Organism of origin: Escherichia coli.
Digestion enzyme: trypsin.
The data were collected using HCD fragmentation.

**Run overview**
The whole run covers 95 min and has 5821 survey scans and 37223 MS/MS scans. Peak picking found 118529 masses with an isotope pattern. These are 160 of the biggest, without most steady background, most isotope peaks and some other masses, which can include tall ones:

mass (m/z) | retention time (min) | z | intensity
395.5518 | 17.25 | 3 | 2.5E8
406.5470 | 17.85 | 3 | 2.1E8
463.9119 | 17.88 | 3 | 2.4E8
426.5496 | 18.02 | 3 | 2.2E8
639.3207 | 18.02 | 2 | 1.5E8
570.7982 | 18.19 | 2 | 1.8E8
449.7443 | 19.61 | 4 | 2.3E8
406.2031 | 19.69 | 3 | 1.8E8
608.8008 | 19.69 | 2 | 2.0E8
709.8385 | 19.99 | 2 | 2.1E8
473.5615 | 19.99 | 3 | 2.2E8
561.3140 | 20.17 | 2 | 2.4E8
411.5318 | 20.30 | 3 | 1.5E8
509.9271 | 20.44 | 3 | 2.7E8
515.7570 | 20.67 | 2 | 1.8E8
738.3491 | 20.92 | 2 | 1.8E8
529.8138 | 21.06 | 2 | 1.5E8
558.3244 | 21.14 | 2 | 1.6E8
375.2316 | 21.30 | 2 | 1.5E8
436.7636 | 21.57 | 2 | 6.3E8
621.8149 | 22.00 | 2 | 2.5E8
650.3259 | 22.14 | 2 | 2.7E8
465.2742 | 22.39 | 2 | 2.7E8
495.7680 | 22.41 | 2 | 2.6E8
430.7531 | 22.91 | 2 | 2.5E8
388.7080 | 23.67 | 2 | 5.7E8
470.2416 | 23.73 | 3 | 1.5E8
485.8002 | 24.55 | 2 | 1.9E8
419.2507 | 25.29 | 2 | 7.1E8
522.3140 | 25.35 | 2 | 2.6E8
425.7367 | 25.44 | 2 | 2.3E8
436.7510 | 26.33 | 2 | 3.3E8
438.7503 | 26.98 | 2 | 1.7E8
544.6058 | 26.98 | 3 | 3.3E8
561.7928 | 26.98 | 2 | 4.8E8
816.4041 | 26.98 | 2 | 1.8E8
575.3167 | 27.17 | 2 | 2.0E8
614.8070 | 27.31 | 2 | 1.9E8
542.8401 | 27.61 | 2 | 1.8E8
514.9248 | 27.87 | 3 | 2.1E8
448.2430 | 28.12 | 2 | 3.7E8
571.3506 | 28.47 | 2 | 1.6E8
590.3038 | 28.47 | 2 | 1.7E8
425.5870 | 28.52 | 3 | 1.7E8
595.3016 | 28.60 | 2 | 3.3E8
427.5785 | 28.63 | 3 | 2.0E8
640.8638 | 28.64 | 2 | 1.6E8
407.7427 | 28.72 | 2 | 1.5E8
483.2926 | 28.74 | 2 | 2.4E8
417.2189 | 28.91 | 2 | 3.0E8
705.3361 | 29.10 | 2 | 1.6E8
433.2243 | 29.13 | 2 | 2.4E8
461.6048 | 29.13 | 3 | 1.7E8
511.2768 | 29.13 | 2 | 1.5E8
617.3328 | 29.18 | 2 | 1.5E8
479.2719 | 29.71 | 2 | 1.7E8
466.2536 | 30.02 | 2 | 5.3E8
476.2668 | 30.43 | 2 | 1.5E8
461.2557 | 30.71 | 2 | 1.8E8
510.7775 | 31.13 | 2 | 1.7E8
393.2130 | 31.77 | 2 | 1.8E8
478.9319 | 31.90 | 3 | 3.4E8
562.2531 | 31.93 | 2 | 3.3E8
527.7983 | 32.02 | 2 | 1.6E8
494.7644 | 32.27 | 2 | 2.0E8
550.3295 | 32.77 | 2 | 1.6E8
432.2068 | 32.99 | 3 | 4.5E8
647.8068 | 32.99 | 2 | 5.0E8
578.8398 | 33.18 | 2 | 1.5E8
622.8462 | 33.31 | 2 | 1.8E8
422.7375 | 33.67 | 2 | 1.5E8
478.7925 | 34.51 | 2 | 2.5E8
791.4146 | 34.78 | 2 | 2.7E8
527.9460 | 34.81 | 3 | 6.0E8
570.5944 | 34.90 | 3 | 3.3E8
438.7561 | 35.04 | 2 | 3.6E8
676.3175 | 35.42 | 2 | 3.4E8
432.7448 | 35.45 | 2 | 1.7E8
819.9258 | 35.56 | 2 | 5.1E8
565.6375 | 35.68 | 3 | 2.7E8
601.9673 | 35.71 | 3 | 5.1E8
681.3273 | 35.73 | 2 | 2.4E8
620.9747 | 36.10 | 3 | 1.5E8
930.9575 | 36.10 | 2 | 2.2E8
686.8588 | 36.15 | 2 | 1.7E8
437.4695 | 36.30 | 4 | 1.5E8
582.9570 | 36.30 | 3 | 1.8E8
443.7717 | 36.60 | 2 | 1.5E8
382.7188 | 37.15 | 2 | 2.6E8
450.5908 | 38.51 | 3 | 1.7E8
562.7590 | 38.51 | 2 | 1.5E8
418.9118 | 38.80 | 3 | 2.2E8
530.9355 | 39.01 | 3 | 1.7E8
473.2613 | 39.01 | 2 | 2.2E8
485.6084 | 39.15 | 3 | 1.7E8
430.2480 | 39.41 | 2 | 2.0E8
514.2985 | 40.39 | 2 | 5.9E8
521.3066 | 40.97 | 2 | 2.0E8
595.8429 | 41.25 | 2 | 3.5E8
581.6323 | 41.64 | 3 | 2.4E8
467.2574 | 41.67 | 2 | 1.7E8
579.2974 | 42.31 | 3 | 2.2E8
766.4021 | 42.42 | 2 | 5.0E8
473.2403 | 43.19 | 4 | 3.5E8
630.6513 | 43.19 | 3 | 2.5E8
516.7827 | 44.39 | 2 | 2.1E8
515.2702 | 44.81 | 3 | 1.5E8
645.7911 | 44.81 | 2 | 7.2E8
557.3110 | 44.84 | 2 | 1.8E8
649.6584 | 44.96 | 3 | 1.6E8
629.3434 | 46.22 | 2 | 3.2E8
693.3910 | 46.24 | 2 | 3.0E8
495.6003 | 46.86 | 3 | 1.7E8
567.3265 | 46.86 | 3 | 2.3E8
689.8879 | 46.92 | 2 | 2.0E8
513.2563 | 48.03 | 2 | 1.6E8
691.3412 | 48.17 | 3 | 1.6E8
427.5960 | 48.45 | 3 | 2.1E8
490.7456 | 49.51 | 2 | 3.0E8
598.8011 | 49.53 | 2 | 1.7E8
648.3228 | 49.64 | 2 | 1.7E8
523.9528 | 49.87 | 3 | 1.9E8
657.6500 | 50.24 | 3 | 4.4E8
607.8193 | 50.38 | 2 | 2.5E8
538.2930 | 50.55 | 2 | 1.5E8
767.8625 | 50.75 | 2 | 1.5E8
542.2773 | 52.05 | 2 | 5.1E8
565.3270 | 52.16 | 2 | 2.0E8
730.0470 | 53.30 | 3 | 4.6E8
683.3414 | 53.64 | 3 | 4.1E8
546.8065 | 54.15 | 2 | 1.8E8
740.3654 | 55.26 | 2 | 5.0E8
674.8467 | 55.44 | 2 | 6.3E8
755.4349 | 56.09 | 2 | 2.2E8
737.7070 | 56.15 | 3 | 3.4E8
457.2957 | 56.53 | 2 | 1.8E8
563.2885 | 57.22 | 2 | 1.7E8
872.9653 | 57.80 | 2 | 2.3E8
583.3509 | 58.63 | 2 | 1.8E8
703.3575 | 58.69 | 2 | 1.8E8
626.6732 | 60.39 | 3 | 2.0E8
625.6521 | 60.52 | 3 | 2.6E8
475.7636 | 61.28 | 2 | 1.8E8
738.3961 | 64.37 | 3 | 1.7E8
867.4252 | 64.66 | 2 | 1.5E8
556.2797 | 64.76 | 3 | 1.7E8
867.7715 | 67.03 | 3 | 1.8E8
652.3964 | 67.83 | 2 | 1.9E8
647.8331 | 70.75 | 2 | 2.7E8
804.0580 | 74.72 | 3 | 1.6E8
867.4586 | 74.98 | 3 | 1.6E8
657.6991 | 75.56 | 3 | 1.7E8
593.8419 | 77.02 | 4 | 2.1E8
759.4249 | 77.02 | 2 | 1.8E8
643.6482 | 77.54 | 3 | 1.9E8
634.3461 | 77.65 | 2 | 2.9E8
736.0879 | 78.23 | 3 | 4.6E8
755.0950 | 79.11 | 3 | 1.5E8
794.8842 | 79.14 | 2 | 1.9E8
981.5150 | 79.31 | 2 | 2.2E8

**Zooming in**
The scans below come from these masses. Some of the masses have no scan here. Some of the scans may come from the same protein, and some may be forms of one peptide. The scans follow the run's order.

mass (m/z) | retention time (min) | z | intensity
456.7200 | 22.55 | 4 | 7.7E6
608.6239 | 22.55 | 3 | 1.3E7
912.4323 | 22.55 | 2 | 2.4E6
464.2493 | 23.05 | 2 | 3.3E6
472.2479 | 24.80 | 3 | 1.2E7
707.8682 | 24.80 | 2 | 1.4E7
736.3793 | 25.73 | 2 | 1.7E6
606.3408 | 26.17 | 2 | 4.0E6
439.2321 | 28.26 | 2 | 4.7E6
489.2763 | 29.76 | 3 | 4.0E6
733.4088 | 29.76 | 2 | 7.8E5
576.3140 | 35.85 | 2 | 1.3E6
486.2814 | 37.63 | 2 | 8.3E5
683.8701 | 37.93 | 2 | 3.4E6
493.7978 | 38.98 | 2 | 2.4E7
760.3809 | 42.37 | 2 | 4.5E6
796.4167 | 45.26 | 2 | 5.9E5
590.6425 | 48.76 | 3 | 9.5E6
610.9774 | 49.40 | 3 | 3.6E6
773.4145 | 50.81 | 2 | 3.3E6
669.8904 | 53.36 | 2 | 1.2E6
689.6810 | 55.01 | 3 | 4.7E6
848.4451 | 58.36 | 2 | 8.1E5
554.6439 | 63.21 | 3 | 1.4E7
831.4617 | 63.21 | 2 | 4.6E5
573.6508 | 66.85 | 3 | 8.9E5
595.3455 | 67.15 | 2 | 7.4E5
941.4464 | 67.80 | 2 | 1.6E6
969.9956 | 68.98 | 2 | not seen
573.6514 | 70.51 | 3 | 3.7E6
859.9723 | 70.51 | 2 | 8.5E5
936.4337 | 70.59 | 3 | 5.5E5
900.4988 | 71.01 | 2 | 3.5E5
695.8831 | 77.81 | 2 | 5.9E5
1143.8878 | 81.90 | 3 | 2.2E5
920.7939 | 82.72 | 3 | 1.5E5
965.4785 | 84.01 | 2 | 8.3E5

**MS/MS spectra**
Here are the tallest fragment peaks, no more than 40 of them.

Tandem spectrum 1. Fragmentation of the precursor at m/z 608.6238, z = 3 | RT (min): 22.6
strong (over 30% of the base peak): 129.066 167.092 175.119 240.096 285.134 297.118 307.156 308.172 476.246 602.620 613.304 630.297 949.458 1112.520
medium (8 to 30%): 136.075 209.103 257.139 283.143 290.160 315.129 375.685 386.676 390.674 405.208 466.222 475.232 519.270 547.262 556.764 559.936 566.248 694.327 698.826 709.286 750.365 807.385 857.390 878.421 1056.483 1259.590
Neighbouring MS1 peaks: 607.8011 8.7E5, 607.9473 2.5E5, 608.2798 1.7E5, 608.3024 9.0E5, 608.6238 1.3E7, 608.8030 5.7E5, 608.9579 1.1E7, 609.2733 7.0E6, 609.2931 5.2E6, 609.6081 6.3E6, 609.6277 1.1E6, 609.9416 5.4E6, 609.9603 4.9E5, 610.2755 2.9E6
Annotation:
129.066  int AG
136.075  immonium Y
175.119  y1
209.103  int HA
240.096  b2-H2O
257.139  int HF-CO
285.134  int HF
297.118  b3-H2O
307.156  y5^2
308.172  int GLH
315.129  b3
375.685  y6^2
405.208  y3
475.232  y9^2
476.246  y4
547.262  b5-H2O
556.764  y10^2
602.620  precursor-H2O^3
613.304  y5
630.297  y11^2
694.327  b6-H2O
698.826  y12^2
750.365  y6
807.385  y7
857.390  b7-H2O
878.421  y8
949.458  y9
1056.483  b10-H2O
1112.520  y10
1259.590  y11
Best hit: EQGLHFYAAGHHATER
Match probability: 0.99
From: GTP cyclohydrolase 1 type 2 homolog (ybgI, P0AFP8)

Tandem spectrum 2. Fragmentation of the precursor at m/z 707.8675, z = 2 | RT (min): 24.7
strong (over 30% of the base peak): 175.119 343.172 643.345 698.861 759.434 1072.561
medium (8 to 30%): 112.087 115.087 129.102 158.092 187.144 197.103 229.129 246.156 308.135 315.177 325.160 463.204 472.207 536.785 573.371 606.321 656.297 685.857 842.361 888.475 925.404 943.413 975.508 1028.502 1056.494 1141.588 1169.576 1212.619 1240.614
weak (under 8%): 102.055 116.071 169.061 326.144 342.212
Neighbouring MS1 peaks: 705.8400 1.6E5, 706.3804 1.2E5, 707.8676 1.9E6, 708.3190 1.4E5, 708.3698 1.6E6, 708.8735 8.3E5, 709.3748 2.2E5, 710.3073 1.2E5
Annotation:
102.055  a1
112.087  immonium R-NH3
158.092  y1-NH3
169.061  b2-H2O
175.119  y1
229.129  y2-NH3
246.156  y2
315.177  a3
325.160  b3-H2O
326.144  b3-NH3
342.212  y3-NH3
343.172  b3
463.204  b9-H2O^2
472.207  b9^2
536.785  y10^2
573.371  y5
606.321  y11-NH3^2
643.345  y12^2
656.297  b6
698.861  precursor-H2O^2
759.434  y7
842.361  b8
888.475  y8
925.404  b9-H2O
943.413  b9
975.508  y9
1028.502  a10
1056.494  b10
1072.561  y10
1141.588  a11
1169.576  b11
1212.619  a12
1240.614  b12
Best hit: EGRPSEGETLIAR
Match probability: 0.99
From: Polyribonucleotide nucleotidyltransferase (pnp, Q8X9M3)

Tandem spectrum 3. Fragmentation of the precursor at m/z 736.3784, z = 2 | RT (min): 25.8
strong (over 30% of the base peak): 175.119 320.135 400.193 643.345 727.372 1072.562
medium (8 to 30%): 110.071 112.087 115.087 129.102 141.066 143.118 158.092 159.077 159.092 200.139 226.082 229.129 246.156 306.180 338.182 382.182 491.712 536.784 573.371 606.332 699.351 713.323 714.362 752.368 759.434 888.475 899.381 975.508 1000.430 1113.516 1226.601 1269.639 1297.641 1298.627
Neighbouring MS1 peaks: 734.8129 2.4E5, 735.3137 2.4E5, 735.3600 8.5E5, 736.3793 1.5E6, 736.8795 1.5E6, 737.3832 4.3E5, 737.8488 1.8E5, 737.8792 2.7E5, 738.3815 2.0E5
Relative to scan 2, the neutral mass is about 57.02 Da heavier. Shared peaks include that scan's y2, y5, y7, y8, y9, y10, y10^2 and y12^2. Shifted by that mass: that scan's b3 to 400.193, b6 to 713.323, b8 to 899.381, b9 to 1000.430, b10 to 1113.516.
Annotation:
112.087  immonium R-NH3
158.092  y1-NH3
159.077  a1
175.119  y1
226.082  b2-H2O
229.129  y2-NH3
246.156  y2
382.182  b3-H2O
400.193  b3
491.712  b9-H2O^2
536.784  y10^2
573.371  y5
643.345  y12^2
713.323  b6
727.372  precursor-H2O^2
759.434  y7
888.475  y8
899.381  b8
975.508  y9
1000.430  b9
1072.562  y10
1113.516  b10
1226.601  b11
1269.639  a12
1297.641  b12
Best hit: [Carbamidomethyl]-EGRPSEGETLIAR
Match probability: 0.70
From: Polyribonucleotide nucleotidyltransferase (pnp, Q8X9M3), if the peptide is right

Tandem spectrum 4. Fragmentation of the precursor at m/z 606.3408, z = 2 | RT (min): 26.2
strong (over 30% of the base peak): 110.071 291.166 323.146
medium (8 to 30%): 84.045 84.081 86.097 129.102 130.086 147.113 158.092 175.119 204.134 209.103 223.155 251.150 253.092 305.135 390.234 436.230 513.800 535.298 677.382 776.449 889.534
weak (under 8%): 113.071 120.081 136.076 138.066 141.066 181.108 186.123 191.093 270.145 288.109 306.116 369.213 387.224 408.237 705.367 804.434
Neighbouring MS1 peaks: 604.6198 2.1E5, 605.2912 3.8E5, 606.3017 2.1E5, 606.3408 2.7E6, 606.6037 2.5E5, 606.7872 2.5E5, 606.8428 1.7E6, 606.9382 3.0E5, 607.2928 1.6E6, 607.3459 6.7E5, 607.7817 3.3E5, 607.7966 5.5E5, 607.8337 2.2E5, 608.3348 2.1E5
Annotation:
84.081  immonium K-NH3
86.097  immonium L/I
110.071  immonium H
129.102  y1-H2O
130.086  y1-NH3
147.113  y1
158.092  a2
181.108  int AH-CO
186.123  y2-H2O
204.134  y2
209.103  int AH
223.155  int HL-CO
251.150  int HL
291.166  y3
305.135  b3-H2O
306.116  b3-NH3
323.146  b3
387.224  int VSTV
390.234  y4
408.237  a4
436.230  b4
513.800  y10^2
535.298  b5
677.382  y7
705.367  b7-H2O
776.449  y8
804.434  b8-H2O
889.534  y9
Best hit: NAHLVSTVVSGK
Match probability: 0.99
From: Protein YhgF (yhgF, P46837)

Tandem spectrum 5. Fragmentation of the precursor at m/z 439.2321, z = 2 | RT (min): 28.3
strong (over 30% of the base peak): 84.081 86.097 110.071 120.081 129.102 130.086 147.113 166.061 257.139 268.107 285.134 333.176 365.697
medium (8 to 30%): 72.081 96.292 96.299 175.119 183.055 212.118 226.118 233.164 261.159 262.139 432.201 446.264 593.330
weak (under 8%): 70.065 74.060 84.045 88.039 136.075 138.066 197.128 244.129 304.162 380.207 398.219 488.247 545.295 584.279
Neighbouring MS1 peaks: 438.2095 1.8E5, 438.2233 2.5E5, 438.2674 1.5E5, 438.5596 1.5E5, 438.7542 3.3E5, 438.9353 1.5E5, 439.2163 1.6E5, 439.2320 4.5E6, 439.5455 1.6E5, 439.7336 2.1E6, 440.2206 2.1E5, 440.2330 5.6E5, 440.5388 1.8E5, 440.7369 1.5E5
Annotation:
84.081  immonium K-NH3
86.097  immonium L/I
88.039  immonium D
110.071  immonium H
120.081  immonium F
129.102  y1-H2O
130.086  y1-NH3
147.113  y1
233.164  int FI-CO
244.129  y2-H2O
257.139  a2
261.159  int FI
262.139  y2
285.134  b2
333.176  y3
365.697  y6^2
398.219  int HFI
432.201  b3
446.264  y4
593.330  y5
Best hit: FHFIADK
Match probability: 0.99
From: Zinc chaperone YjiA (yjiA, P24203)

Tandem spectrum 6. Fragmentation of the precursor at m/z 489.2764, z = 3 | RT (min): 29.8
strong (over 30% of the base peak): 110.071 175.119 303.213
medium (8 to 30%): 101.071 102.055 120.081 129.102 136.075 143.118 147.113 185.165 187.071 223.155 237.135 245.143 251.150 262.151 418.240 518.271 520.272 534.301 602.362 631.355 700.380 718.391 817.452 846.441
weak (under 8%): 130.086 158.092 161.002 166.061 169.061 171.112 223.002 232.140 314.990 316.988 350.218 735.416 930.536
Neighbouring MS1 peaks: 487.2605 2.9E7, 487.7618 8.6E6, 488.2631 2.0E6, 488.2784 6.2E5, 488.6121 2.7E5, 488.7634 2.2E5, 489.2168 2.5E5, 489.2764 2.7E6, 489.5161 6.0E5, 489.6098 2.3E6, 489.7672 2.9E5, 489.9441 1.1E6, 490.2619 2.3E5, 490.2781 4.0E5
Annotation:
101.071  immonium Q
102.055  a1
110.071  immonium H
143.118  int GL-CO
158.092  y1-NH3
169.061  b2-H2O
171.112  int GL
175.119  y1
187.071  b2
223.155  int HI-CO
237.135  int VH
245.143  y4^2
251.150  int HI
303.213  y2
350.218  int LVH
418.240  y3
518.271  b5-H2O
534.301  y9^2
602.362  y5
631.355  b6-H2O
718.391  b7-H2O
817.452  y7
846.441  b8-H2O
930.536  y8
Best hit: EGLVHISQIADKR
Match probability: 0.99
From: Polyribonucleotide nucleotidyltransferase (pnp, Q8X9M3)

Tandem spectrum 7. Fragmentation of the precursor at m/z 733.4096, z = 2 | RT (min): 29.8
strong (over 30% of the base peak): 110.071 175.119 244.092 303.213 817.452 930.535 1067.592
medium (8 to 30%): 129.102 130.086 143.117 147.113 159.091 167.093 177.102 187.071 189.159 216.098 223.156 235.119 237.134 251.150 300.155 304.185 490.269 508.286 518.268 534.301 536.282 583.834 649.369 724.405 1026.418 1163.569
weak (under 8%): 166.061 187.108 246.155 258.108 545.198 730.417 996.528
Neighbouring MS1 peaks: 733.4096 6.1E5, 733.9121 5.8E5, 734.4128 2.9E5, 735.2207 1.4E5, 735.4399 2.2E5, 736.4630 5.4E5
Same neutral mass as scan 6, in a different charge state and at about the same time. Recurring here: scan 6's b2, y1, y2, y7, y8 and y9^2.
Annotation:
110.071  immonium H
175.119  y1
187.071  b2
216.098  int SQ
223.156  int HI-CO
237.134  int VH
251.150  int HI
300.155  b3
303.213  y2
508.286  a5
518.268  b5-H2O
534.301  y9^2
536.282  b5
583.834  y10^2
649.369  b6
724.405  precursor-H2O^2
730.417  y6
817.452  y7
930.535  y8
1067.592  y9
Best hit: EGLVHISQIADKR
Match probability: 0.99
From: Polyribonucleotide nucleotidyltransferase (pnp, Q8X9M3)

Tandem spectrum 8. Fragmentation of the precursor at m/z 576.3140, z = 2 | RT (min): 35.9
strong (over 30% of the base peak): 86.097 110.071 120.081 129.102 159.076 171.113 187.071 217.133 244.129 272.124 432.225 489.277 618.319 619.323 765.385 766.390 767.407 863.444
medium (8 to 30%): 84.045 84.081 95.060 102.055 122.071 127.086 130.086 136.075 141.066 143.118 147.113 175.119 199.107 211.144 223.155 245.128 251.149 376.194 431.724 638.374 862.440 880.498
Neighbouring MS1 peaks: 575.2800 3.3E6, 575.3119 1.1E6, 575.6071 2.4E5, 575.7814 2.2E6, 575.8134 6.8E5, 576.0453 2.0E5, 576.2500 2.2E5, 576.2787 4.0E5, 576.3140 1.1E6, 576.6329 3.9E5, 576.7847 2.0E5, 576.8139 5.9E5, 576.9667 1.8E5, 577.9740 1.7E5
Annotation:
84.045  immonium E-H2O
86.097  immonium L/I
102.055  immonium E
110.071  immonium H
175.119  y1
244.129  a2
272.124  b2
638.374  y6
767.407  y7
880.498  y8
Best hit: D[Carbamidomethyl]VIEAAHALR
Match probability: 0.15
Next best: [Carbamidomethyl]-DVIEAAHALR (0.10)
From: 1-phosphofructokinase (fruK, P0AEX1), if the peptide is right

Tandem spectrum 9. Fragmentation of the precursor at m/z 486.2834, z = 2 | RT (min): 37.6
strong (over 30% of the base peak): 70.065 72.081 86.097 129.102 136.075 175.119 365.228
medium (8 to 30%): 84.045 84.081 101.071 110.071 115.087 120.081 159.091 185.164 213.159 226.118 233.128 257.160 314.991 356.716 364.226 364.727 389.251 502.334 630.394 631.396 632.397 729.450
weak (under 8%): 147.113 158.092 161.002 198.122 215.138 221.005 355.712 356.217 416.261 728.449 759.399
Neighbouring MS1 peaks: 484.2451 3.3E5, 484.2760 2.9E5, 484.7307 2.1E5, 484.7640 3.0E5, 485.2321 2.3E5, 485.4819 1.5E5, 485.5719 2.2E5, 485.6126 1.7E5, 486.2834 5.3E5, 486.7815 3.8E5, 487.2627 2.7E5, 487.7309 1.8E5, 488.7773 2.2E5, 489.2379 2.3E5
Annotation:
72.081  immonium V
84.045  immonium E-H2O
86.097  immonium L/I
101.071  immonium Q
158.092  y1-NH3
175.119  y1
185.164  a2
213.159  b2
416.261  y3
759.399  y6
Best hit: VLEVDLQR
Match probability: 0.80
Next best: VLEIARDR (0.05)
From: Protein YhgF (yhgF, P46837), if the peptide is right

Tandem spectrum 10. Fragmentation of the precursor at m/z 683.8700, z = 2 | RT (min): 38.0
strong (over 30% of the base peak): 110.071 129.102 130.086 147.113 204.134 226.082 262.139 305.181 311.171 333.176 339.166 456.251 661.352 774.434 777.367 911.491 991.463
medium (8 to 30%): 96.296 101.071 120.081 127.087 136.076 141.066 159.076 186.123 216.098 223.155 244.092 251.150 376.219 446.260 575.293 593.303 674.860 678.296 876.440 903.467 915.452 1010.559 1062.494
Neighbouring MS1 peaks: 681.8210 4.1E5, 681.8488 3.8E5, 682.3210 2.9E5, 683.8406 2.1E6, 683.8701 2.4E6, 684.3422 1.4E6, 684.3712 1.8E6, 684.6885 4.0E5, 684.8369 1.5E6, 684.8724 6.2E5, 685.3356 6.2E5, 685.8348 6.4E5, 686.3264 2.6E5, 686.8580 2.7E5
Annotation:
101.071  immonium Q
110.071  immonium H
129.102  y1-H2O
130.086  y1-NH3
147.113  y1
159.076  a1
216.098  a2
223.155  int HI-CO
226.082  b2-H2O
244.092  b2
251.150  int HI
262.139  y2
333.176  y3
339.166  b3-H2O
446.260  y4
575.293  b5-H2O
593.303  b5
661.352  y6
674.860  precursor-H2O^2
774.434  y7
903.467  b8-H2O
911.491  y8
1010.559  y9
Best hit: E[Carbamidomethyl]GLVHISQIADK
Match probability: 0.30
Next best: [Carbamidomethyl]-EGLVHISQIADK (0.25)
From: Polyribonucleotide nucleotidyltransferase (pnp, Q8X9M3), if the peptide is right

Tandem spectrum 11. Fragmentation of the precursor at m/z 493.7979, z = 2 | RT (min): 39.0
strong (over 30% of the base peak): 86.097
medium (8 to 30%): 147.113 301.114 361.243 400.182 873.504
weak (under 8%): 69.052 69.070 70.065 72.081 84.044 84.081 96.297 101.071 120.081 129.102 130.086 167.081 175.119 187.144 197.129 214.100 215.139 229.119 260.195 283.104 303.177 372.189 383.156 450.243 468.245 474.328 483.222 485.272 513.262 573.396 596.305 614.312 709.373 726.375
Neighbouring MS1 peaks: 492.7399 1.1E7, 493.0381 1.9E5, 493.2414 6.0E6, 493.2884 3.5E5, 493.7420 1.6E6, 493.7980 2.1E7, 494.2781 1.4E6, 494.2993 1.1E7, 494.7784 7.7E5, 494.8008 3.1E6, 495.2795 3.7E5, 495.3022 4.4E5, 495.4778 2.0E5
Annotation:
84.044  immonium Q-NH3
84.081  immonium K-NH3
86.097  immonium L/I
101.071  immonium Q
129.102  y1-H2O
130.086  y1-NH3
147.113  y1
187.144  int IT-CO
197.129  int IT-H2O
215.139  int IT
260.195  y2
372.189  a3
383.156  b3-NH3
400.182  b3
474.328  y4
485.272  a4
513.262  b4
596.305  b5-H2O
614.312  b5
Best hit: [Acetyl]-TQQITLIK
Match probability: 0.98
From: GDP-mannose pyrophosphatase (nudK, Q8XBE7)

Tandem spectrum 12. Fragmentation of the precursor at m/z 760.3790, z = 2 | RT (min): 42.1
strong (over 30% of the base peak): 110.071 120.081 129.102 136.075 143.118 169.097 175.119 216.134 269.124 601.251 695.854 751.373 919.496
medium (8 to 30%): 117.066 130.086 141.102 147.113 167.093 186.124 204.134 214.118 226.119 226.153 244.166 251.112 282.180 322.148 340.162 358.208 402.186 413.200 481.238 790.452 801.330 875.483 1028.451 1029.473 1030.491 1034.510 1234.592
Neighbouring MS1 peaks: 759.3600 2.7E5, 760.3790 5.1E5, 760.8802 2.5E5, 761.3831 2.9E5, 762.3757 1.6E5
Annotation:
120.081  immonium F
175.119  y1
186.124  int NV-CO
214.118  int NV
269.124  b2-NH3
340.162  b3-NH3
601.251  b5
695.854  y12^2
751.373  precursor-H2O^2
790.452  y7
801.330  b7
919.496  y8
1028.451  b9
1034.510  y9
1234.592  y11
Best hit: ERAEDEAINVFAR
Match probability: 0.99
From: Protein YhgF (yhgF, P46837)

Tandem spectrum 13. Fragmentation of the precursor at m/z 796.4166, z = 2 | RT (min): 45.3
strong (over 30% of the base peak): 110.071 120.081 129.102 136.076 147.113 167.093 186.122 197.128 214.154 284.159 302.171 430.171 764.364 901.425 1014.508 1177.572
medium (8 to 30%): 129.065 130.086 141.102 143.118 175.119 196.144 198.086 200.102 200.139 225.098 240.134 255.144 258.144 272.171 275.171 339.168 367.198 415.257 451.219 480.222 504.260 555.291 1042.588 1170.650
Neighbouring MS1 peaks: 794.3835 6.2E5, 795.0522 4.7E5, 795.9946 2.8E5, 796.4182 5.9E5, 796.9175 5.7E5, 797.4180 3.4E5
Annotation:
110.071  immonium H
120.081  immonium F
136.076  immonium Y
175.119  y1
255.144  y2-NH3
272.171  y2
284.159  b3-H2O
302.171  b3
415.257  b4
451.219  y8^2
764.364  y7
901.425  y8
1014.508  y9
1177.572  y10
Best hit: STLLYLHGFNSSPR
Match probability: 0.99
From: Esterase YqiA (yqiA, P0A8Z9)

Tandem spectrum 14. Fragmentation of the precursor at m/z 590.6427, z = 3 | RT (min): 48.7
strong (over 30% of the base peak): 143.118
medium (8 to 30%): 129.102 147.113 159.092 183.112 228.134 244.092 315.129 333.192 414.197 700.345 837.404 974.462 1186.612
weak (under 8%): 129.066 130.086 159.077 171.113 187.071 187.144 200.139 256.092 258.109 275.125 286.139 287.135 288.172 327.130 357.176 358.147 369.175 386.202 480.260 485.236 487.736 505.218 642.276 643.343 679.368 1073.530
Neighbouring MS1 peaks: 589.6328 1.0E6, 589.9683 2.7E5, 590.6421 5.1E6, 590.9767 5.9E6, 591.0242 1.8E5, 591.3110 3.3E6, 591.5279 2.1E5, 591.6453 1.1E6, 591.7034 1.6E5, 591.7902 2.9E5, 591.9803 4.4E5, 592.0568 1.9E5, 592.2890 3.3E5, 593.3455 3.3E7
Annotation:
129.066  int GA
129.102  y1-H2O
130.086  y1-NH3
143.118  a1
147.113  y1
159.077  int AD-CO
159.092  immonium W
171.113  b1
187.071  int AD
200.139  a2
228.134  b2
244.092  int GAD
258.109  int ADA
275.125  int HH
286.139  int DAV
315.129  int GADA
333.192  y2
357.176  int ADAV
386.202  a4
414.197  b4
480.260  y3
485.236  b5
487.736  y7^2
505.218  int HGYF
643.343  y10^2
700.345  y5
837.404  y6
974.462  y7
1073.530  y8
1186.612  y9
Best hit: [Carbamidomethyl]-LGADAVIVHHGYFWK
Match probability: 0.85
From: GTP cyclohydrolase 1 type 2 homolog (ybgI, P0AFP8)

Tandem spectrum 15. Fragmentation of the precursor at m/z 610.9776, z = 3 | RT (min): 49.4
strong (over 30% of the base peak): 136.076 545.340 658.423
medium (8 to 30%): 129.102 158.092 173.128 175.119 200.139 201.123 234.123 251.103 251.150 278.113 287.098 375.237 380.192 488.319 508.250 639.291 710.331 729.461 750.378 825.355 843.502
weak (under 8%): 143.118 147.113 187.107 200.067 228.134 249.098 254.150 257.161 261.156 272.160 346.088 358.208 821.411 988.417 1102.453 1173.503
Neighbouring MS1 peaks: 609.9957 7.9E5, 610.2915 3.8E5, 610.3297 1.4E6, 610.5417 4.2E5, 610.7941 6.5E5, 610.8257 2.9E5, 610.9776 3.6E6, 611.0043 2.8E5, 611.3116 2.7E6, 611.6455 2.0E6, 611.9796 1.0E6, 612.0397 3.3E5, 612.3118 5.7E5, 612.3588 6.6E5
Annotation:
136.076  immonium Y
158.092  y1-NH3
173.128  int TV-CO
175.119  y1
201.123  int TV
251.150  b2
254.150  int GIT-H2O
257.161  y2-NH3
272.160  int GIT
278.113  int YN
358.208  y3-NH3
375.237  y3
380.192  b3
488.319  y4
508.250  b4
545.340  y5
639.291  b5
658.423  y6
710.331  b6
729.461  y7
825.355  b7
843.502  y8
988.417  b8
1102.453  b9
1173.503  b10
Best hit: LHEQMADYNALGITVR
Match probability: 0.99
From: Thiol:disulfide interchange protein DsbC (dsbC, P0AEG7)

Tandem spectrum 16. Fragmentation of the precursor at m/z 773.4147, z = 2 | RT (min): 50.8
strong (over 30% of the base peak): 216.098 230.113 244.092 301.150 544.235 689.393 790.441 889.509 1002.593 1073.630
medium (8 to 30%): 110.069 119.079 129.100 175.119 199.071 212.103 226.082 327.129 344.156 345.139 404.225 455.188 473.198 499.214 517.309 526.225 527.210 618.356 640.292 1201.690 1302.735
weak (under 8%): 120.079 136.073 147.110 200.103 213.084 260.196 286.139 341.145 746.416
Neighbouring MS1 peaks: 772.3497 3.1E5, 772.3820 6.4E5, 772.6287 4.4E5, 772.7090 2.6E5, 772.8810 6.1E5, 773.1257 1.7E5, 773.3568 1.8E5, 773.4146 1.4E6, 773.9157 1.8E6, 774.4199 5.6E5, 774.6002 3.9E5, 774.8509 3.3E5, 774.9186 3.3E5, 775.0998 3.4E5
Annotation:
175.119  y1
200.103  int QA
212.103  int TQ-H2O
216.098  a2
226.082  b2-H2O
230.113  int TQ
244.092  b2
301.150  int TQA
327.129  b3-H2O
345.139  b3
404.225  y4
455.188  b4-H2O
473.198  b4
517.309  y5
526.225  b5-H2O
527.210  b5-NH3
544.235  b5
618.356  y6
640.292  b6-NH3
689.393  y7
790.441  y8
889.509  y9
1002.593  y10
1073.630  y11
1201.690  y12
1302.735  y13
Best hit: [Carbamidomethyl]-GETQALVTATLGTAR
Match probability: 0.35
Next best: GE[Carbamidomethyl]TQALVTATLGTAR (0.25)
From: Polyribonucleotide nucleotidyltransferase (pnp, Q8X9M3), if the peptide is right

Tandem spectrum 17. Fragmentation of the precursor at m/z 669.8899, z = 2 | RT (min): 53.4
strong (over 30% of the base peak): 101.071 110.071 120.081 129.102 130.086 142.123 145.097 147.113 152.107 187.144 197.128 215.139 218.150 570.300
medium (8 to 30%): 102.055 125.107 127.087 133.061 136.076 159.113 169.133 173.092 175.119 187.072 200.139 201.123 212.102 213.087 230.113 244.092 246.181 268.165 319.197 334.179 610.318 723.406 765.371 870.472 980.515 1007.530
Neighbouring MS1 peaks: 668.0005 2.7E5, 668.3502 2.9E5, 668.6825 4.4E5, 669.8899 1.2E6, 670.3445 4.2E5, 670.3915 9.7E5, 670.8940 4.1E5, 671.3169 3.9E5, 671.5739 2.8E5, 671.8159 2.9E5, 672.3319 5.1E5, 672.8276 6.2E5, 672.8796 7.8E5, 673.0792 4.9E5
Annotation:
101.071  immonium Q
102.055  immonium E
129.102  y1-H2O
130.086  y1-NH3
147.113  y1
246.181  y2
334.179  b5^2
570.300  b4
980.515  b8
Best hit: [Carbamidomethyl]-RLQDPLAELVK
Match probability: 0.60
From: Protein YhgF (yhgF, P46837), if the peptide is right

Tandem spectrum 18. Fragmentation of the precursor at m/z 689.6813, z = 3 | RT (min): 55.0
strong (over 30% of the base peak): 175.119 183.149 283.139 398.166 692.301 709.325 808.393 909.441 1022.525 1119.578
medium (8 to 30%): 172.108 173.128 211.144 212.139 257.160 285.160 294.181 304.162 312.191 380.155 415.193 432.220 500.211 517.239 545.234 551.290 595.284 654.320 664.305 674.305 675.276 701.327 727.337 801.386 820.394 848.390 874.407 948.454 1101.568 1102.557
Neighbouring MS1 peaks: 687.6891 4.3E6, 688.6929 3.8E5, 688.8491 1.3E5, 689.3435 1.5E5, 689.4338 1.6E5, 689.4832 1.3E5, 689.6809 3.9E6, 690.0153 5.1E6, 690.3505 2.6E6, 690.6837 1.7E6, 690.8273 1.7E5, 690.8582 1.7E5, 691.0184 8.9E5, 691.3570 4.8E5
Annotation:
175.119  y1
183.149  int PL-CO
211.144  int PL
257.160  b2
283.139  int PGQ
294.181  int PLT-H2O
304.162  y2
312.191  int PLT
398.166  int PGQD
415.193  y3-NH3
432.220  y3
545.234  int PGQDF
551.290  y9-H2O^2
595.284  y4
654.320  b6
692.301  y5-NH3
709.325  y5
801.386  b7
808.393  y6
820.394  y13-NH3^2
909.441  y7
948.454  b8
1022.525  y8
1101.568  y9-H2O
1102.557  y9-NH3
1119.578  y9
Best hit: [Carbamidomethyl]-AKPGQDFFPLTVNYQER
Match probability: 0.65
Next best: AK[Carbamidomethyl]PGQDFFPLTVNYQER (0.05)
From: Polyribonucleotide nucleotidyltransferase (pnp, Q8X9M3), if the peptide is right

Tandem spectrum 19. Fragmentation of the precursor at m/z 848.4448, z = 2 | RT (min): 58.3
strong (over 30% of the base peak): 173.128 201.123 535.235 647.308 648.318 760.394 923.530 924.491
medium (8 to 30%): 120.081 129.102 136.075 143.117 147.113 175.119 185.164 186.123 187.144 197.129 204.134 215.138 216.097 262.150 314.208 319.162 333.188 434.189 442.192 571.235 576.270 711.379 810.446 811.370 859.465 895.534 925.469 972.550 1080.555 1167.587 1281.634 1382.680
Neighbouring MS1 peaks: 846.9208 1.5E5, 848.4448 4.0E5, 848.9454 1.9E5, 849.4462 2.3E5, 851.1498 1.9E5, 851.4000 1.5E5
Annotation:
129.102  y1-H2O
136.075  immonium Y
147.113  y1
173.128  a2
186.123  y2-H2O
187.144  int LT-CO
197.129  int LT-H2O
201.123  b2
204.134  y2
215.138  int LT
216.097  int TN
314.208  b3
319.162  y3
434.189  y4
535.235  y5
648.318  y6
1080.555  y10
1167.587  y11
1281.634  y12
1382.680  y13
Best hit: TVLTNSGVLYITDDGK
Match probability: 0.99
From: Thiol:disulfide interchange protein DsbC (dsbC, P0AEG7)

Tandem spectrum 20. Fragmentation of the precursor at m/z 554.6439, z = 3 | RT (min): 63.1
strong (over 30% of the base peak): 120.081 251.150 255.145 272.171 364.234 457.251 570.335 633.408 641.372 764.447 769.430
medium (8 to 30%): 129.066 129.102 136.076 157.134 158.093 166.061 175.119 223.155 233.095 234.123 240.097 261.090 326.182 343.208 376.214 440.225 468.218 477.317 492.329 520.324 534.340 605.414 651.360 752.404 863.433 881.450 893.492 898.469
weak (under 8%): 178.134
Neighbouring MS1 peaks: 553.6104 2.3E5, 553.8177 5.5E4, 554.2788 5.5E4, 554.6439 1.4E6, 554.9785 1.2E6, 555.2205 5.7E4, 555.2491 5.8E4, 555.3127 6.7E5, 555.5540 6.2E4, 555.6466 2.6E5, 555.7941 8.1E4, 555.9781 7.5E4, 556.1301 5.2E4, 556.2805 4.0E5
Annotation:
158.093  y1-NH3
175.119  y1
223.155  a2
233.095  int ME-CO
251.150  b2
255.145  y2-NH3
261.090  int ME
272.171  y2
326.182  y3-NH3
343.208  y3
364.234  b3
440.225  y4-NH3
457.251  y4
477.317  b4
534.340  b5
570.335  y5
605.414  a6
633.408  b6
641.372  y6
651.360  b12-H2O^2
752.404  y7-NH3
764.447  b7
769.430  y7
881.450  y8-NH3
893.492  b8
898.469  y8
Best hit: LHILGVMEQAINAPR
Match probability: 0.99
From: Polyribonucleotide nucleotidyltransferase (pnp, Q8X9M3)

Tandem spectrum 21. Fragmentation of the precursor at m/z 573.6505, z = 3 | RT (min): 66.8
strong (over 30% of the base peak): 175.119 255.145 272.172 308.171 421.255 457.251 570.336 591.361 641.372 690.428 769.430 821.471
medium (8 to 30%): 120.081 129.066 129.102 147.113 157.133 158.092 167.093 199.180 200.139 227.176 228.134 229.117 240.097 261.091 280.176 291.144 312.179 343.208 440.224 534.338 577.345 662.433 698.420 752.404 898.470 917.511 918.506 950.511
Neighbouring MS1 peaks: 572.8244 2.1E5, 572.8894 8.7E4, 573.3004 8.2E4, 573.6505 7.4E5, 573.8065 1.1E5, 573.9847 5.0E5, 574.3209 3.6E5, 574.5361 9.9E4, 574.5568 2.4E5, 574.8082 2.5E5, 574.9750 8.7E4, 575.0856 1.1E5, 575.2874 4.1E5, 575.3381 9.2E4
Relative to scan 20, this peptide measures about 57.02 Da heavier. The peaks in common include that scan's y1, y2, y3, y4, y5, y6, y7 and y8. Shifted by that mass: scan 20's b2 to 308.171, b3 to 421.255, b4 to 534.338, b5 to 591.361, b6 to 690.428.
Annotation:
158.092  y1-NH3
175.119  y1
199.180  int IL-CO
200.139  int IN-CO
227.176  int IL
228.134  int IN
255.145  y2-NH3
261.091  int ME
272.172  y2
280.176  a2
308.171  b2
343.208  y3
421.255  b3
440.224  y4-NH3
457.251  y4
534.338  b4
570.336  y5
591.361  b5
641.372  y6
662.433  a6
690.428  b6
752.404  y7-NH3
769.430  y7
821.471  b7
898.470  y8
950.511  b8
Best hit: [Carbamidomethyl]-LHILGVMEQAINAPR
Match probability: 0.60
Next best: LH[Carbamidomethyl]ILGVMEQAINAPR (0.10)
From: Polyribonucleotide nucleotidyltransferase (pnp, Q8X9M3), if the peptide is right

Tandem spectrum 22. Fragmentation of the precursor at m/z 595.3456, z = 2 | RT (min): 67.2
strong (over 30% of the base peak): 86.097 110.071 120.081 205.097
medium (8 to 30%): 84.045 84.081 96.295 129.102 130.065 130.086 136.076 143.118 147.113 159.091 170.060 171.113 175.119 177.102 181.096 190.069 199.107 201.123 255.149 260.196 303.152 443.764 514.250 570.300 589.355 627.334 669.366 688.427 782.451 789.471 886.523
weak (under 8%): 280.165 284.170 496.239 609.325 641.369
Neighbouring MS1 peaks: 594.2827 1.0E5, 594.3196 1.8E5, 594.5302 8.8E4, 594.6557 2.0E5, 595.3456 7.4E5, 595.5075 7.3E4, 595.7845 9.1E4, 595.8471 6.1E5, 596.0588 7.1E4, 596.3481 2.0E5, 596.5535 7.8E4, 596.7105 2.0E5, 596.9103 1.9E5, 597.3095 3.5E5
Annotation:
84.081  immonium K-NH3
86.097  immonium L/I
120.081  immonium F
129.102  y1-H2O
130.086  y1-NH3
147.113  y1
171.113  int PT-CO
177.102  a2
181.096  int PT-H2O
199.107  int PT
201.123  int TV
205.097  b2
260.196  y2
443.764  y8^2
514.250  int PTVTD
589.355  y5
627.334  int PTVTDI
688.427  y6
789.471  y7
886.523  y8
Best hit: FGVPTVTDIIK
Match probability: 0.99
From: Protein YhgF (yhgF, P46837)

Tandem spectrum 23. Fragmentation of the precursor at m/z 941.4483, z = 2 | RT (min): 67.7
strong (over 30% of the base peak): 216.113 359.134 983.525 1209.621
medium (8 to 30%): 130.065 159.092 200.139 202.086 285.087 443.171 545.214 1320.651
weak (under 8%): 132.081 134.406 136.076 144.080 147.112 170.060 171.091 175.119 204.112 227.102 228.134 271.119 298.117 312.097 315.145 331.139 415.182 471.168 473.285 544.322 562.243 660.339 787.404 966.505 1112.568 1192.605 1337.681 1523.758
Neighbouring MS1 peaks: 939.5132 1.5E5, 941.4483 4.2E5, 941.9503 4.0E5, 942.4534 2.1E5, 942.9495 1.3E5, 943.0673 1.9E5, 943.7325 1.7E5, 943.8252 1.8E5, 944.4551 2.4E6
Annotation:
159.092  immonium W
175.119  y1
200.139  int LN-CO
216.113  a1
227.102  int PE
228.134  int LN
315.145  int WQ
331.139  a2
359.134  b2
473.285  y4
544.322  y5
545.214  b3
660.339  y12-H2O^2
787.404  y7
966.505  y9-NH3
983.525  y9
1112.568  y10
1209.621  y11
1320.651  y12-NH3
1337.681  y12
1523.758  y13
Best hit: [Carbamidomethyl]-WDWQPEPVNEALNAR
Match probability: 0.65
Next best: WD[Carbamidomethyl]WQPEPVNEALNAR (0.05)
From: Polyribonucleotide nucleotidyltransferase (pnp, Q8X9M3), if the peptide is right

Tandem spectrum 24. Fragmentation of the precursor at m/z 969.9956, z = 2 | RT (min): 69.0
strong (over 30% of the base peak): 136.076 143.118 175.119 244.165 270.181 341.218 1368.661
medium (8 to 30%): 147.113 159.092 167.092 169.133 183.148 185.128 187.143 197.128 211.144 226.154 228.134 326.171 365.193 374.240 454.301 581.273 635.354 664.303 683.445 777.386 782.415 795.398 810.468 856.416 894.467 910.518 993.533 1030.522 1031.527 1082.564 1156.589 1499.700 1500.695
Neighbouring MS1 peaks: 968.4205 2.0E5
Annotation:
136.076  immonium Y
175.119  y1
270.181  b3
341.218  b4
635.354  y5
782.415  y6
910.518  y7
1156.589  y9
1368.661  y11
1499.700  y12
1500.695  y12+i
Best hit: GVLAVMPDMDKFPYTVR
Match probability: 0.99
From: Polyribonucleotide nucleotidyltransferase (pnp, Q8X9M3)

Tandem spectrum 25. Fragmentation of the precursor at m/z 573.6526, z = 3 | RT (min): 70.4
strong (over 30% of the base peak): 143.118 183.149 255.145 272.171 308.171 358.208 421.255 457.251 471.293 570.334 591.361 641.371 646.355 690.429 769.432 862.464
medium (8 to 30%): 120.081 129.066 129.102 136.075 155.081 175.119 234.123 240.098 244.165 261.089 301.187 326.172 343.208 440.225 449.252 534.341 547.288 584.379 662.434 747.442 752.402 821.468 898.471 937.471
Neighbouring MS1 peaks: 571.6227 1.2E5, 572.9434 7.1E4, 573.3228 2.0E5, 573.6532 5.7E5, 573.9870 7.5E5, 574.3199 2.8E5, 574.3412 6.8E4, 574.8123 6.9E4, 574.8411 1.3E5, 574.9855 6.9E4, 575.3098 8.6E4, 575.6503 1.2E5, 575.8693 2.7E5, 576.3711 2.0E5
Relative to scan 20, this peptide measures about 57.03 Da heavier. Shared peaks include that scan's y1, y2, y3, y4, y5, y6, y7 and y8. Shifted by that mass: scan 20's b2 to 308.171, b3 to 421.255, b4 to 534.341, b5 to 591.361, b6 to 690.429.
Annotation:
143.118  a1
175.119  y1
255.145  y2-NH3
261.089  int ME
272.171  y2
308.171  b2
343.208  y3
421.255  b3
440.225  y4-NH3
457.251  y4
534.341  b4
570.334  y5
591.361  b5
641.371  y6
662.434  a6
690.429  b6
752.402  y7-NH3
769.432  y7
821.468  b7
898.471  y8
Best hit: [Carbamidomethyl]-LHILGVMEQAINAPR
Match probability: 0.65
Next best: LH[Carbamidomethyl]ILGVMEQAINAPR (0.10)
From: Polyribonucleotide nucleotidyltransferase (pnp, Q8X9M3), if the peptide is right

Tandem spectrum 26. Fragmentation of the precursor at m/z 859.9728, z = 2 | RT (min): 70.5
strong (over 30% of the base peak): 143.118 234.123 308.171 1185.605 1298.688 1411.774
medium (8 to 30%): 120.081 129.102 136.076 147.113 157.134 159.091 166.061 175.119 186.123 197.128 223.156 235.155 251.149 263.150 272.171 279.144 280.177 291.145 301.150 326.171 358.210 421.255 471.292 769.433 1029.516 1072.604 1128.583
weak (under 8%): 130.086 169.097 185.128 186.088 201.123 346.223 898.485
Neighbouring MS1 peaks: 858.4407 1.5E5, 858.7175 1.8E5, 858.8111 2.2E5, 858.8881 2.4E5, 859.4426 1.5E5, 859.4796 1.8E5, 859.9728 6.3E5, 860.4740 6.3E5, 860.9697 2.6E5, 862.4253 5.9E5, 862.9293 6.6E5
Annotation:
157.134  int AI-CO
169.097  int AP
175.119  y1
185.128  int AI
186.088  int NA
272.171  y2
280.177  a2
308.171  b2
421.255  b3
769.433  y7
1029.516  y9
1128.583  y10
1185.605  y11
1298.688  y12
1411.774  y13
Best hit: LH[Carbamidomethyl]ILGVMEQAINAPR
Match probability: 0.45
Next best: [Carbamidomethyl]-LHILGVMEQAINAPR (0.25)
From: Polyribonucleotide nucleotidyltransferase (pnp, Q8X9M3), if the peptide is right

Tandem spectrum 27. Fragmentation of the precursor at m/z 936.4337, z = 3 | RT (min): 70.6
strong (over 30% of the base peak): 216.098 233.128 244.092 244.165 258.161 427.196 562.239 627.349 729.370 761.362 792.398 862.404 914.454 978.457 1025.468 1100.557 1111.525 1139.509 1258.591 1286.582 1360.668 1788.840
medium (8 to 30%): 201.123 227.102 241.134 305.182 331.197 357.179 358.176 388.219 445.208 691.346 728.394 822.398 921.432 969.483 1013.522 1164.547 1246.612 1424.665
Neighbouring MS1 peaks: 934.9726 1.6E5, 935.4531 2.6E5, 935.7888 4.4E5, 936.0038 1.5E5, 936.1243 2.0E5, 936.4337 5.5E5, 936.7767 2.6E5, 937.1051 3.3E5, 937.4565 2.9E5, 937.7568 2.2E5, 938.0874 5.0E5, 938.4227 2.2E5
Annotation:
244.165  y2
331.197  y3
358.176  int PPY
388.219  y4
445.208  int PPYS
562.239  int FHYN
691.346  y7
728.394  y8-CH4SO
729.370  y15-CH4SO^2
761.362  y15^2
792.398  y8
862.404  b7
914.454  y10-CH4SO
921.432  y9
978.457  y10
1013.522  y11-CH4SO
1025.468  b8
1100.557  y12-CH4SO
1111.525  a9
1139.509  b9
1164.547  y12
1258.591  a10
1286.582  b10
1360.668  y14-CH4SO
1424.665  y14
Best hit: TDTFLFHYNFPPYSVGETGM[Oxidation]VGSPK
Match probability: 0.90
From: Polyribonucleotide nucleotidyltransferase (pnp, Q8X9M3)

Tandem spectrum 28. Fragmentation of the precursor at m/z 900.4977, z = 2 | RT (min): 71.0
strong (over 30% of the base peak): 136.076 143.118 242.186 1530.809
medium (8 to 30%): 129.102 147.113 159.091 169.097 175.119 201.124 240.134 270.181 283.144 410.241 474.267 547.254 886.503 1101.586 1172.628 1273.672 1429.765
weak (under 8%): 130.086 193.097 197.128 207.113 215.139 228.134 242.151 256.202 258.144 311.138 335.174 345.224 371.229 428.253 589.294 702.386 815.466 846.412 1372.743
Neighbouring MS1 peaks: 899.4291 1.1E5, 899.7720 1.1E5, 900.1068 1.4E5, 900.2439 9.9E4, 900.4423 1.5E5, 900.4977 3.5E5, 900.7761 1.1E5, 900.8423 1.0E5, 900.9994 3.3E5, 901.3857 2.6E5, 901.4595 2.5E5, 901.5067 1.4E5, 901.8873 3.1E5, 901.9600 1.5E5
Annotation:
143.118  a1
175.119  y1
201.124  int VT
240.134  int VTG-H2O
242.186  a2
258.144  int VTG
270.181  b2
345.224  y3
371.229  b3
410.241  b4-H2O
428.253  b4
474.267  y4
589.294  y5
702.386  y6
815.466  y7
886.503  y8
1101.586  y10
1172.628  y11
1273.672  y12
1372.743  y13
1429.765  y14
1530.809  y15
Best hit: [Carbamidomethyl]-IVTGVTASQALLDEAVR
Match probability: 0.70
From: GTP cyclohydrolase 1 type 2 homolog (ybgI, P0AFP8), if the peptide is right

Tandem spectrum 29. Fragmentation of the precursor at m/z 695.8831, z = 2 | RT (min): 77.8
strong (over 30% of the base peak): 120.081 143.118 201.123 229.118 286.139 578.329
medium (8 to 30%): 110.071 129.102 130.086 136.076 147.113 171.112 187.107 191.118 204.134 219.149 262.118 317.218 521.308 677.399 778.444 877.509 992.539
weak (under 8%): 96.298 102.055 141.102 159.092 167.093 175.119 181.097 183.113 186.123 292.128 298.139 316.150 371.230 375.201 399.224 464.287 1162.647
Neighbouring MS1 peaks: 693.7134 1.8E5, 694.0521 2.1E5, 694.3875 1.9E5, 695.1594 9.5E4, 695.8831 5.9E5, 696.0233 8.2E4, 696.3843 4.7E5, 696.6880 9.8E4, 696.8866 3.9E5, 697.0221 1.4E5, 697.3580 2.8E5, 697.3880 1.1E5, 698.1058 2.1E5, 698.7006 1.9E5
Annotation:
120.081  immonium F
129.102  y1-H2O
130.086  y1-NH3
143.118  int LG-CO
147.113  y1
171.112  int LG
186.123  y2-H2O
187.107  y2-NH3
201.123  a2
204.134  y2
229.118  b2
262.118  int GGF
286.139  b3
298.139  int DVT-H2O
316.150  int DVT
317.218  y3
371.230  a4
375.201  int GGFL
399.224  b4
464.287  y4
521.308  y5
578.329  y6
677.399  y7
778.444  y8
877.509  y9
992.539  y10
1162.647  y12
Best hit: DLGIDVTVGGFLGK
Match probability: 0.99
From: 1-phosphofructokinase (fruK, P0AEX1)

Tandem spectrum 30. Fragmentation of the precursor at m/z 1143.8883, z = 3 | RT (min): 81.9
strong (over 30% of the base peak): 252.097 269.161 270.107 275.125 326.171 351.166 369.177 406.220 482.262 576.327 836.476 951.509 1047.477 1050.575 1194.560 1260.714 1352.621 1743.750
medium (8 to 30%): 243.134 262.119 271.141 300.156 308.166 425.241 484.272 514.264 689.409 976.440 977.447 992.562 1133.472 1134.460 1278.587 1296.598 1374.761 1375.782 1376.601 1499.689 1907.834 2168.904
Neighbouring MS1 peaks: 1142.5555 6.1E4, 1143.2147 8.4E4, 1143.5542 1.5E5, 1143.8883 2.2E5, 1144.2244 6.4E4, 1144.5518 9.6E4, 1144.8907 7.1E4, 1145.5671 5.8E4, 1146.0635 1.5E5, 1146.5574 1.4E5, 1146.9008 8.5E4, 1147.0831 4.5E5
Annotation: none
Best hit: unknown

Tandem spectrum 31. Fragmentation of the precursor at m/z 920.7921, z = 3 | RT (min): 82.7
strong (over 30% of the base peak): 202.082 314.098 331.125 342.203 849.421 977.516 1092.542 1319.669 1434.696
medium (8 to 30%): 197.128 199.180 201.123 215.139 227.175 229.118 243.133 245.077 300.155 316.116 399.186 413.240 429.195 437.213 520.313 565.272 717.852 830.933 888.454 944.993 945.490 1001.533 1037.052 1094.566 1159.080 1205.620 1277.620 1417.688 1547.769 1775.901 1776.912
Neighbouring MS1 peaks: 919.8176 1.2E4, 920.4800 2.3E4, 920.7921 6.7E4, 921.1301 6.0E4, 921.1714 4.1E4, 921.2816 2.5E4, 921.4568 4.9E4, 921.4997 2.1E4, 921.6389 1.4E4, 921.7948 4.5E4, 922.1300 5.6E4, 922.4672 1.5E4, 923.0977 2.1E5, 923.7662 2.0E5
Annotation:
199.180  int LL-CO
201.123  int LD-CO
202.082  b2
215.139  int EL-CO
227.175  int LL
229.118  int LD
243.133  int EL
245.077  int ED
300.155  int DAL
314.098  b3-NH3
316.116  int EDA
331.125  b3
342.203  int LLD
413.240  int DALL
429.195  int LEDA
437.213  y3
565.272  y4
717.852  y12^2
830.933  y14^2
849.421  y7
888.454  y15^2
944.993  y16^2
945.490  y16^2+i
977.516  y8
1001.533  y17^2
1037.052  y18^2
1092.542  y9
1094.566  y19^2
1159.080  y20^2
1205.620  y10
1319.669  y11
1434.696  y12
1547.769  y13
1775.901  y15
1776.912  y15+i
Best hit: SNELEDALLDLLDNLDKGNIQFDR
Match probability: 0.99
From: Zinc chaperone YjiA (yjiA, P24203)

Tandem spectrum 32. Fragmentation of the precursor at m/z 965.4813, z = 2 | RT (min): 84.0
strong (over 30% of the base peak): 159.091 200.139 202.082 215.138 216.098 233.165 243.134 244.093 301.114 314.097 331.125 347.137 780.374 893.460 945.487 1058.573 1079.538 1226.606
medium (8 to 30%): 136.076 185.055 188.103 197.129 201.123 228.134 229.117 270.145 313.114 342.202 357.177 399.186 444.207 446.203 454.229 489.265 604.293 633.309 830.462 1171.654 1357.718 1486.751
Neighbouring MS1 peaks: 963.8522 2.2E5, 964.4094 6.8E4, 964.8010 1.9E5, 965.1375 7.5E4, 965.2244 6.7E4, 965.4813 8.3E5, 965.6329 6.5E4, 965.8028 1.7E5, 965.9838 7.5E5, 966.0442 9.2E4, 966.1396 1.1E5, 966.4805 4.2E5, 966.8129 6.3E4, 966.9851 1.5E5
Against scan 31, this peptide measures about 830.41 Da lighter. Shared peaks include scan 31's b2 and b3. Shifted by that mass: that scan's y11 to 489.265 (y4 here), y12 to 604.293 (y5 here), y15 to 945.487 (y8 here).
Annotation:
185.055  b2-NH3
202.082  b2
313.114  b3-H2O
314.097  b3-NH3
331.125  b3
342.202  int LLD
357.177  int NEL
444.207  b4
489.265  y4
604.293  y5
830.462  y7
945.487  y8
1058.573  y9
1171.654  y10
1357.718  y12
1486.751  y13
Best hit: SNELEDALLDLLDNLDK
Match probability: 0.90
From: Zinc chaperone YjiA (yjiA, P24203)

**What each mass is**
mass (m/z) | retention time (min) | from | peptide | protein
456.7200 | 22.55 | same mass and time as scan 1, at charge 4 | EQGLHFYAAGHHATER | ybgI
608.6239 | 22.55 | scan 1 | EQGLHFYAAGHHATER | ybgI
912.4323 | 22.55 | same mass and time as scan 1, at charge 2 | EQGLHFYAAGHHATER | ybgI
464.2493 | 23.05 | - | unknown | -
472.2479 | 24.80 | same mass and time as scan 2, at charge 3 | EGRPSEGETLIAR | pnp
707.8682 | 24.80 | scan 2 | EGRPSEGETLIAR | pnp
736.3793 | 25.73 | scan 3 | [Carbamidomethyl]-EGRPSEGETLIAR (uncertain) | pnp, if the peptide is right
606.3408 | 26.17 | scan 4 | NAHLVSTVVSGK | yhgF
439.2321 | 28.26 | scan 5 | FHFIADK | yjiA
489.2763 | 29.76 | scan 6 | EGLVHISQIADKR | pnp
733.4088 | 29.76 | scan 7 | EGLVHISQIADKR | pnp
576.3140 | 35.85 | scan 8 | D[Carbamidomethyl]VIEAAHALR (only a guess) | fruK, if the peptide is right
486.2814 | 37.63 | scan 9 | VLEVDLQR (uncertain) | yhgF, if the peptide is right
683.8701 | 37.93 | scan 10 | E[Carbamidomethyl]GLVHISQIADK (only a guess) | pnp, if the peptide is right
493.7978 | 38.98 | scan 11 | [Acetyl]-TQQITLIK | nudK
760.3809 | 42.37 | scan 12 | ERAEDEAINVFAR | yhgF
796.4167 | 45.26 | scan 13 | STLLYLHGFNSSPR | yqiA
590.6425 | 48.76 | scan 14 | [Carbamidomethyl]-LGADAVIVHHGYFWK | ybgI
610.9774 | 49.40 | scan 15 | LHEQMADYNALGITVR | dsbC
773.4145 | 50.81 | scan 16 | [Carbamidomethyl]-GETQALVTATLGTAR (only a guess) | pnp, if the peptide is right
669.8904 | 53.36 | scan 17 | [Carbamidomethyl]-RLQDPLAELVK (uncertain) | yhgF, if the peptide is right
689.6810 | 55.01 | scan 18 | [Carbamidomethyl]-AKPGQDFFPLTVNYQER (uncertain) | pnp, if the peptide is right
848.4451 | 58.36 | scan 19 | TVLTNSGVLYITDDGK | dsbC
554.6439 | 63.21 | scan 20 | LHILGVMEQAINAPR | pnp
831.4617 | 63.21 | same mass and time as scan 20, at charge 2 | LHILGVMEQAINAPR | pnp
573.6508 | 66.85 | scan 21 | [Carbamidomethyl]-LHILGVMEQAINAPR (uncertain) | pnp, if the peptide is right
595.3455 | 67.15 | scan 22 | FGVPTVTDIIK | yhgF
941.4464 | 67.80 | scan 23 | [Carbamidomethyl]-WDWQPEPVNEALNAR (uncertain) | pnp, if the peptide is right
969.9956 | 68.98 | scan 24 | GVLAVMPDMDKFPYTVR | pnp
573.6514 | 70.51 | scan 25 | [Carbamidomethyl]-LHILGVMEQAINAPR (uncertain) | pnp, if the peptide is right
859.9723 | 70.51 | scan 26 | LH[Carbamidomethyl]ILGVMEQAINAPR (only a guess) | pnp, if the peptide is right
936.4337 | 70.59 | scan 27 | TDTFLFHYNFPPYSVGETGM[Oxidation]VGSPK | pnp
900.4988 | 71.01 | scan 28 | [Carbamidomethyl]-IVTGVTASQALLDEAVR (uncertain) | ybgI, if the peptide is right
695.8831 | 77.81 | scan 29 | DLGIDVTVGGFLGK | fruK
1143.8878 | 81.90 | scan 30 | unknown | -
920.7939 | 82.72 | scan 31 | SNELEDALLDLLDNLDKGNIQFDR | yjiA
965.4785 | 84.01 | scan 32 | SNELEDALLDLLDNLDK | yjiA

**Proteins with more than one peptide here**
- Scans 1 and 14: 2 peptides of GTP cyclohydrolase 1 type 2 homolog (ybgI, P0AFP8). These scans cover residues 55-69 and 205-220 of its 247 residues. Scan 28 may belong here too.
- Scans 2, 6, 7, 20, 24 and 27: 5 peptides of Polyribonucleotide nucleotidyltransferase (pnp, Q8X9M3). These scans cover residues 81-93, 373-397, 410-426, 531-545 and 646-658 of its 711 residues. Scans 3, 10, 16, 18, 21, 23, 25 and 26 may belong here too.
- Scans 4, 12 and 22: 3 peptides of Protein YhgF (yhgF, P46837). These scans cover residues 187-198, 301-313 and 610-620 of its 773 residues. Scans 9 and 17 may belong here too.
- Scans 5, 31 and 32: 3 peptides of Zinc chaperone YjiA (yjiA, P24203). These scans cover residues 70-93 and 214-220 of its 318 residues.
- Scans 15 and 19: 2 peptides of Thiol:disulfide interchange protein DsbC (dsbC, P0AEG7). These scans cover residues 49-64 and 124-139 of its 236 residues.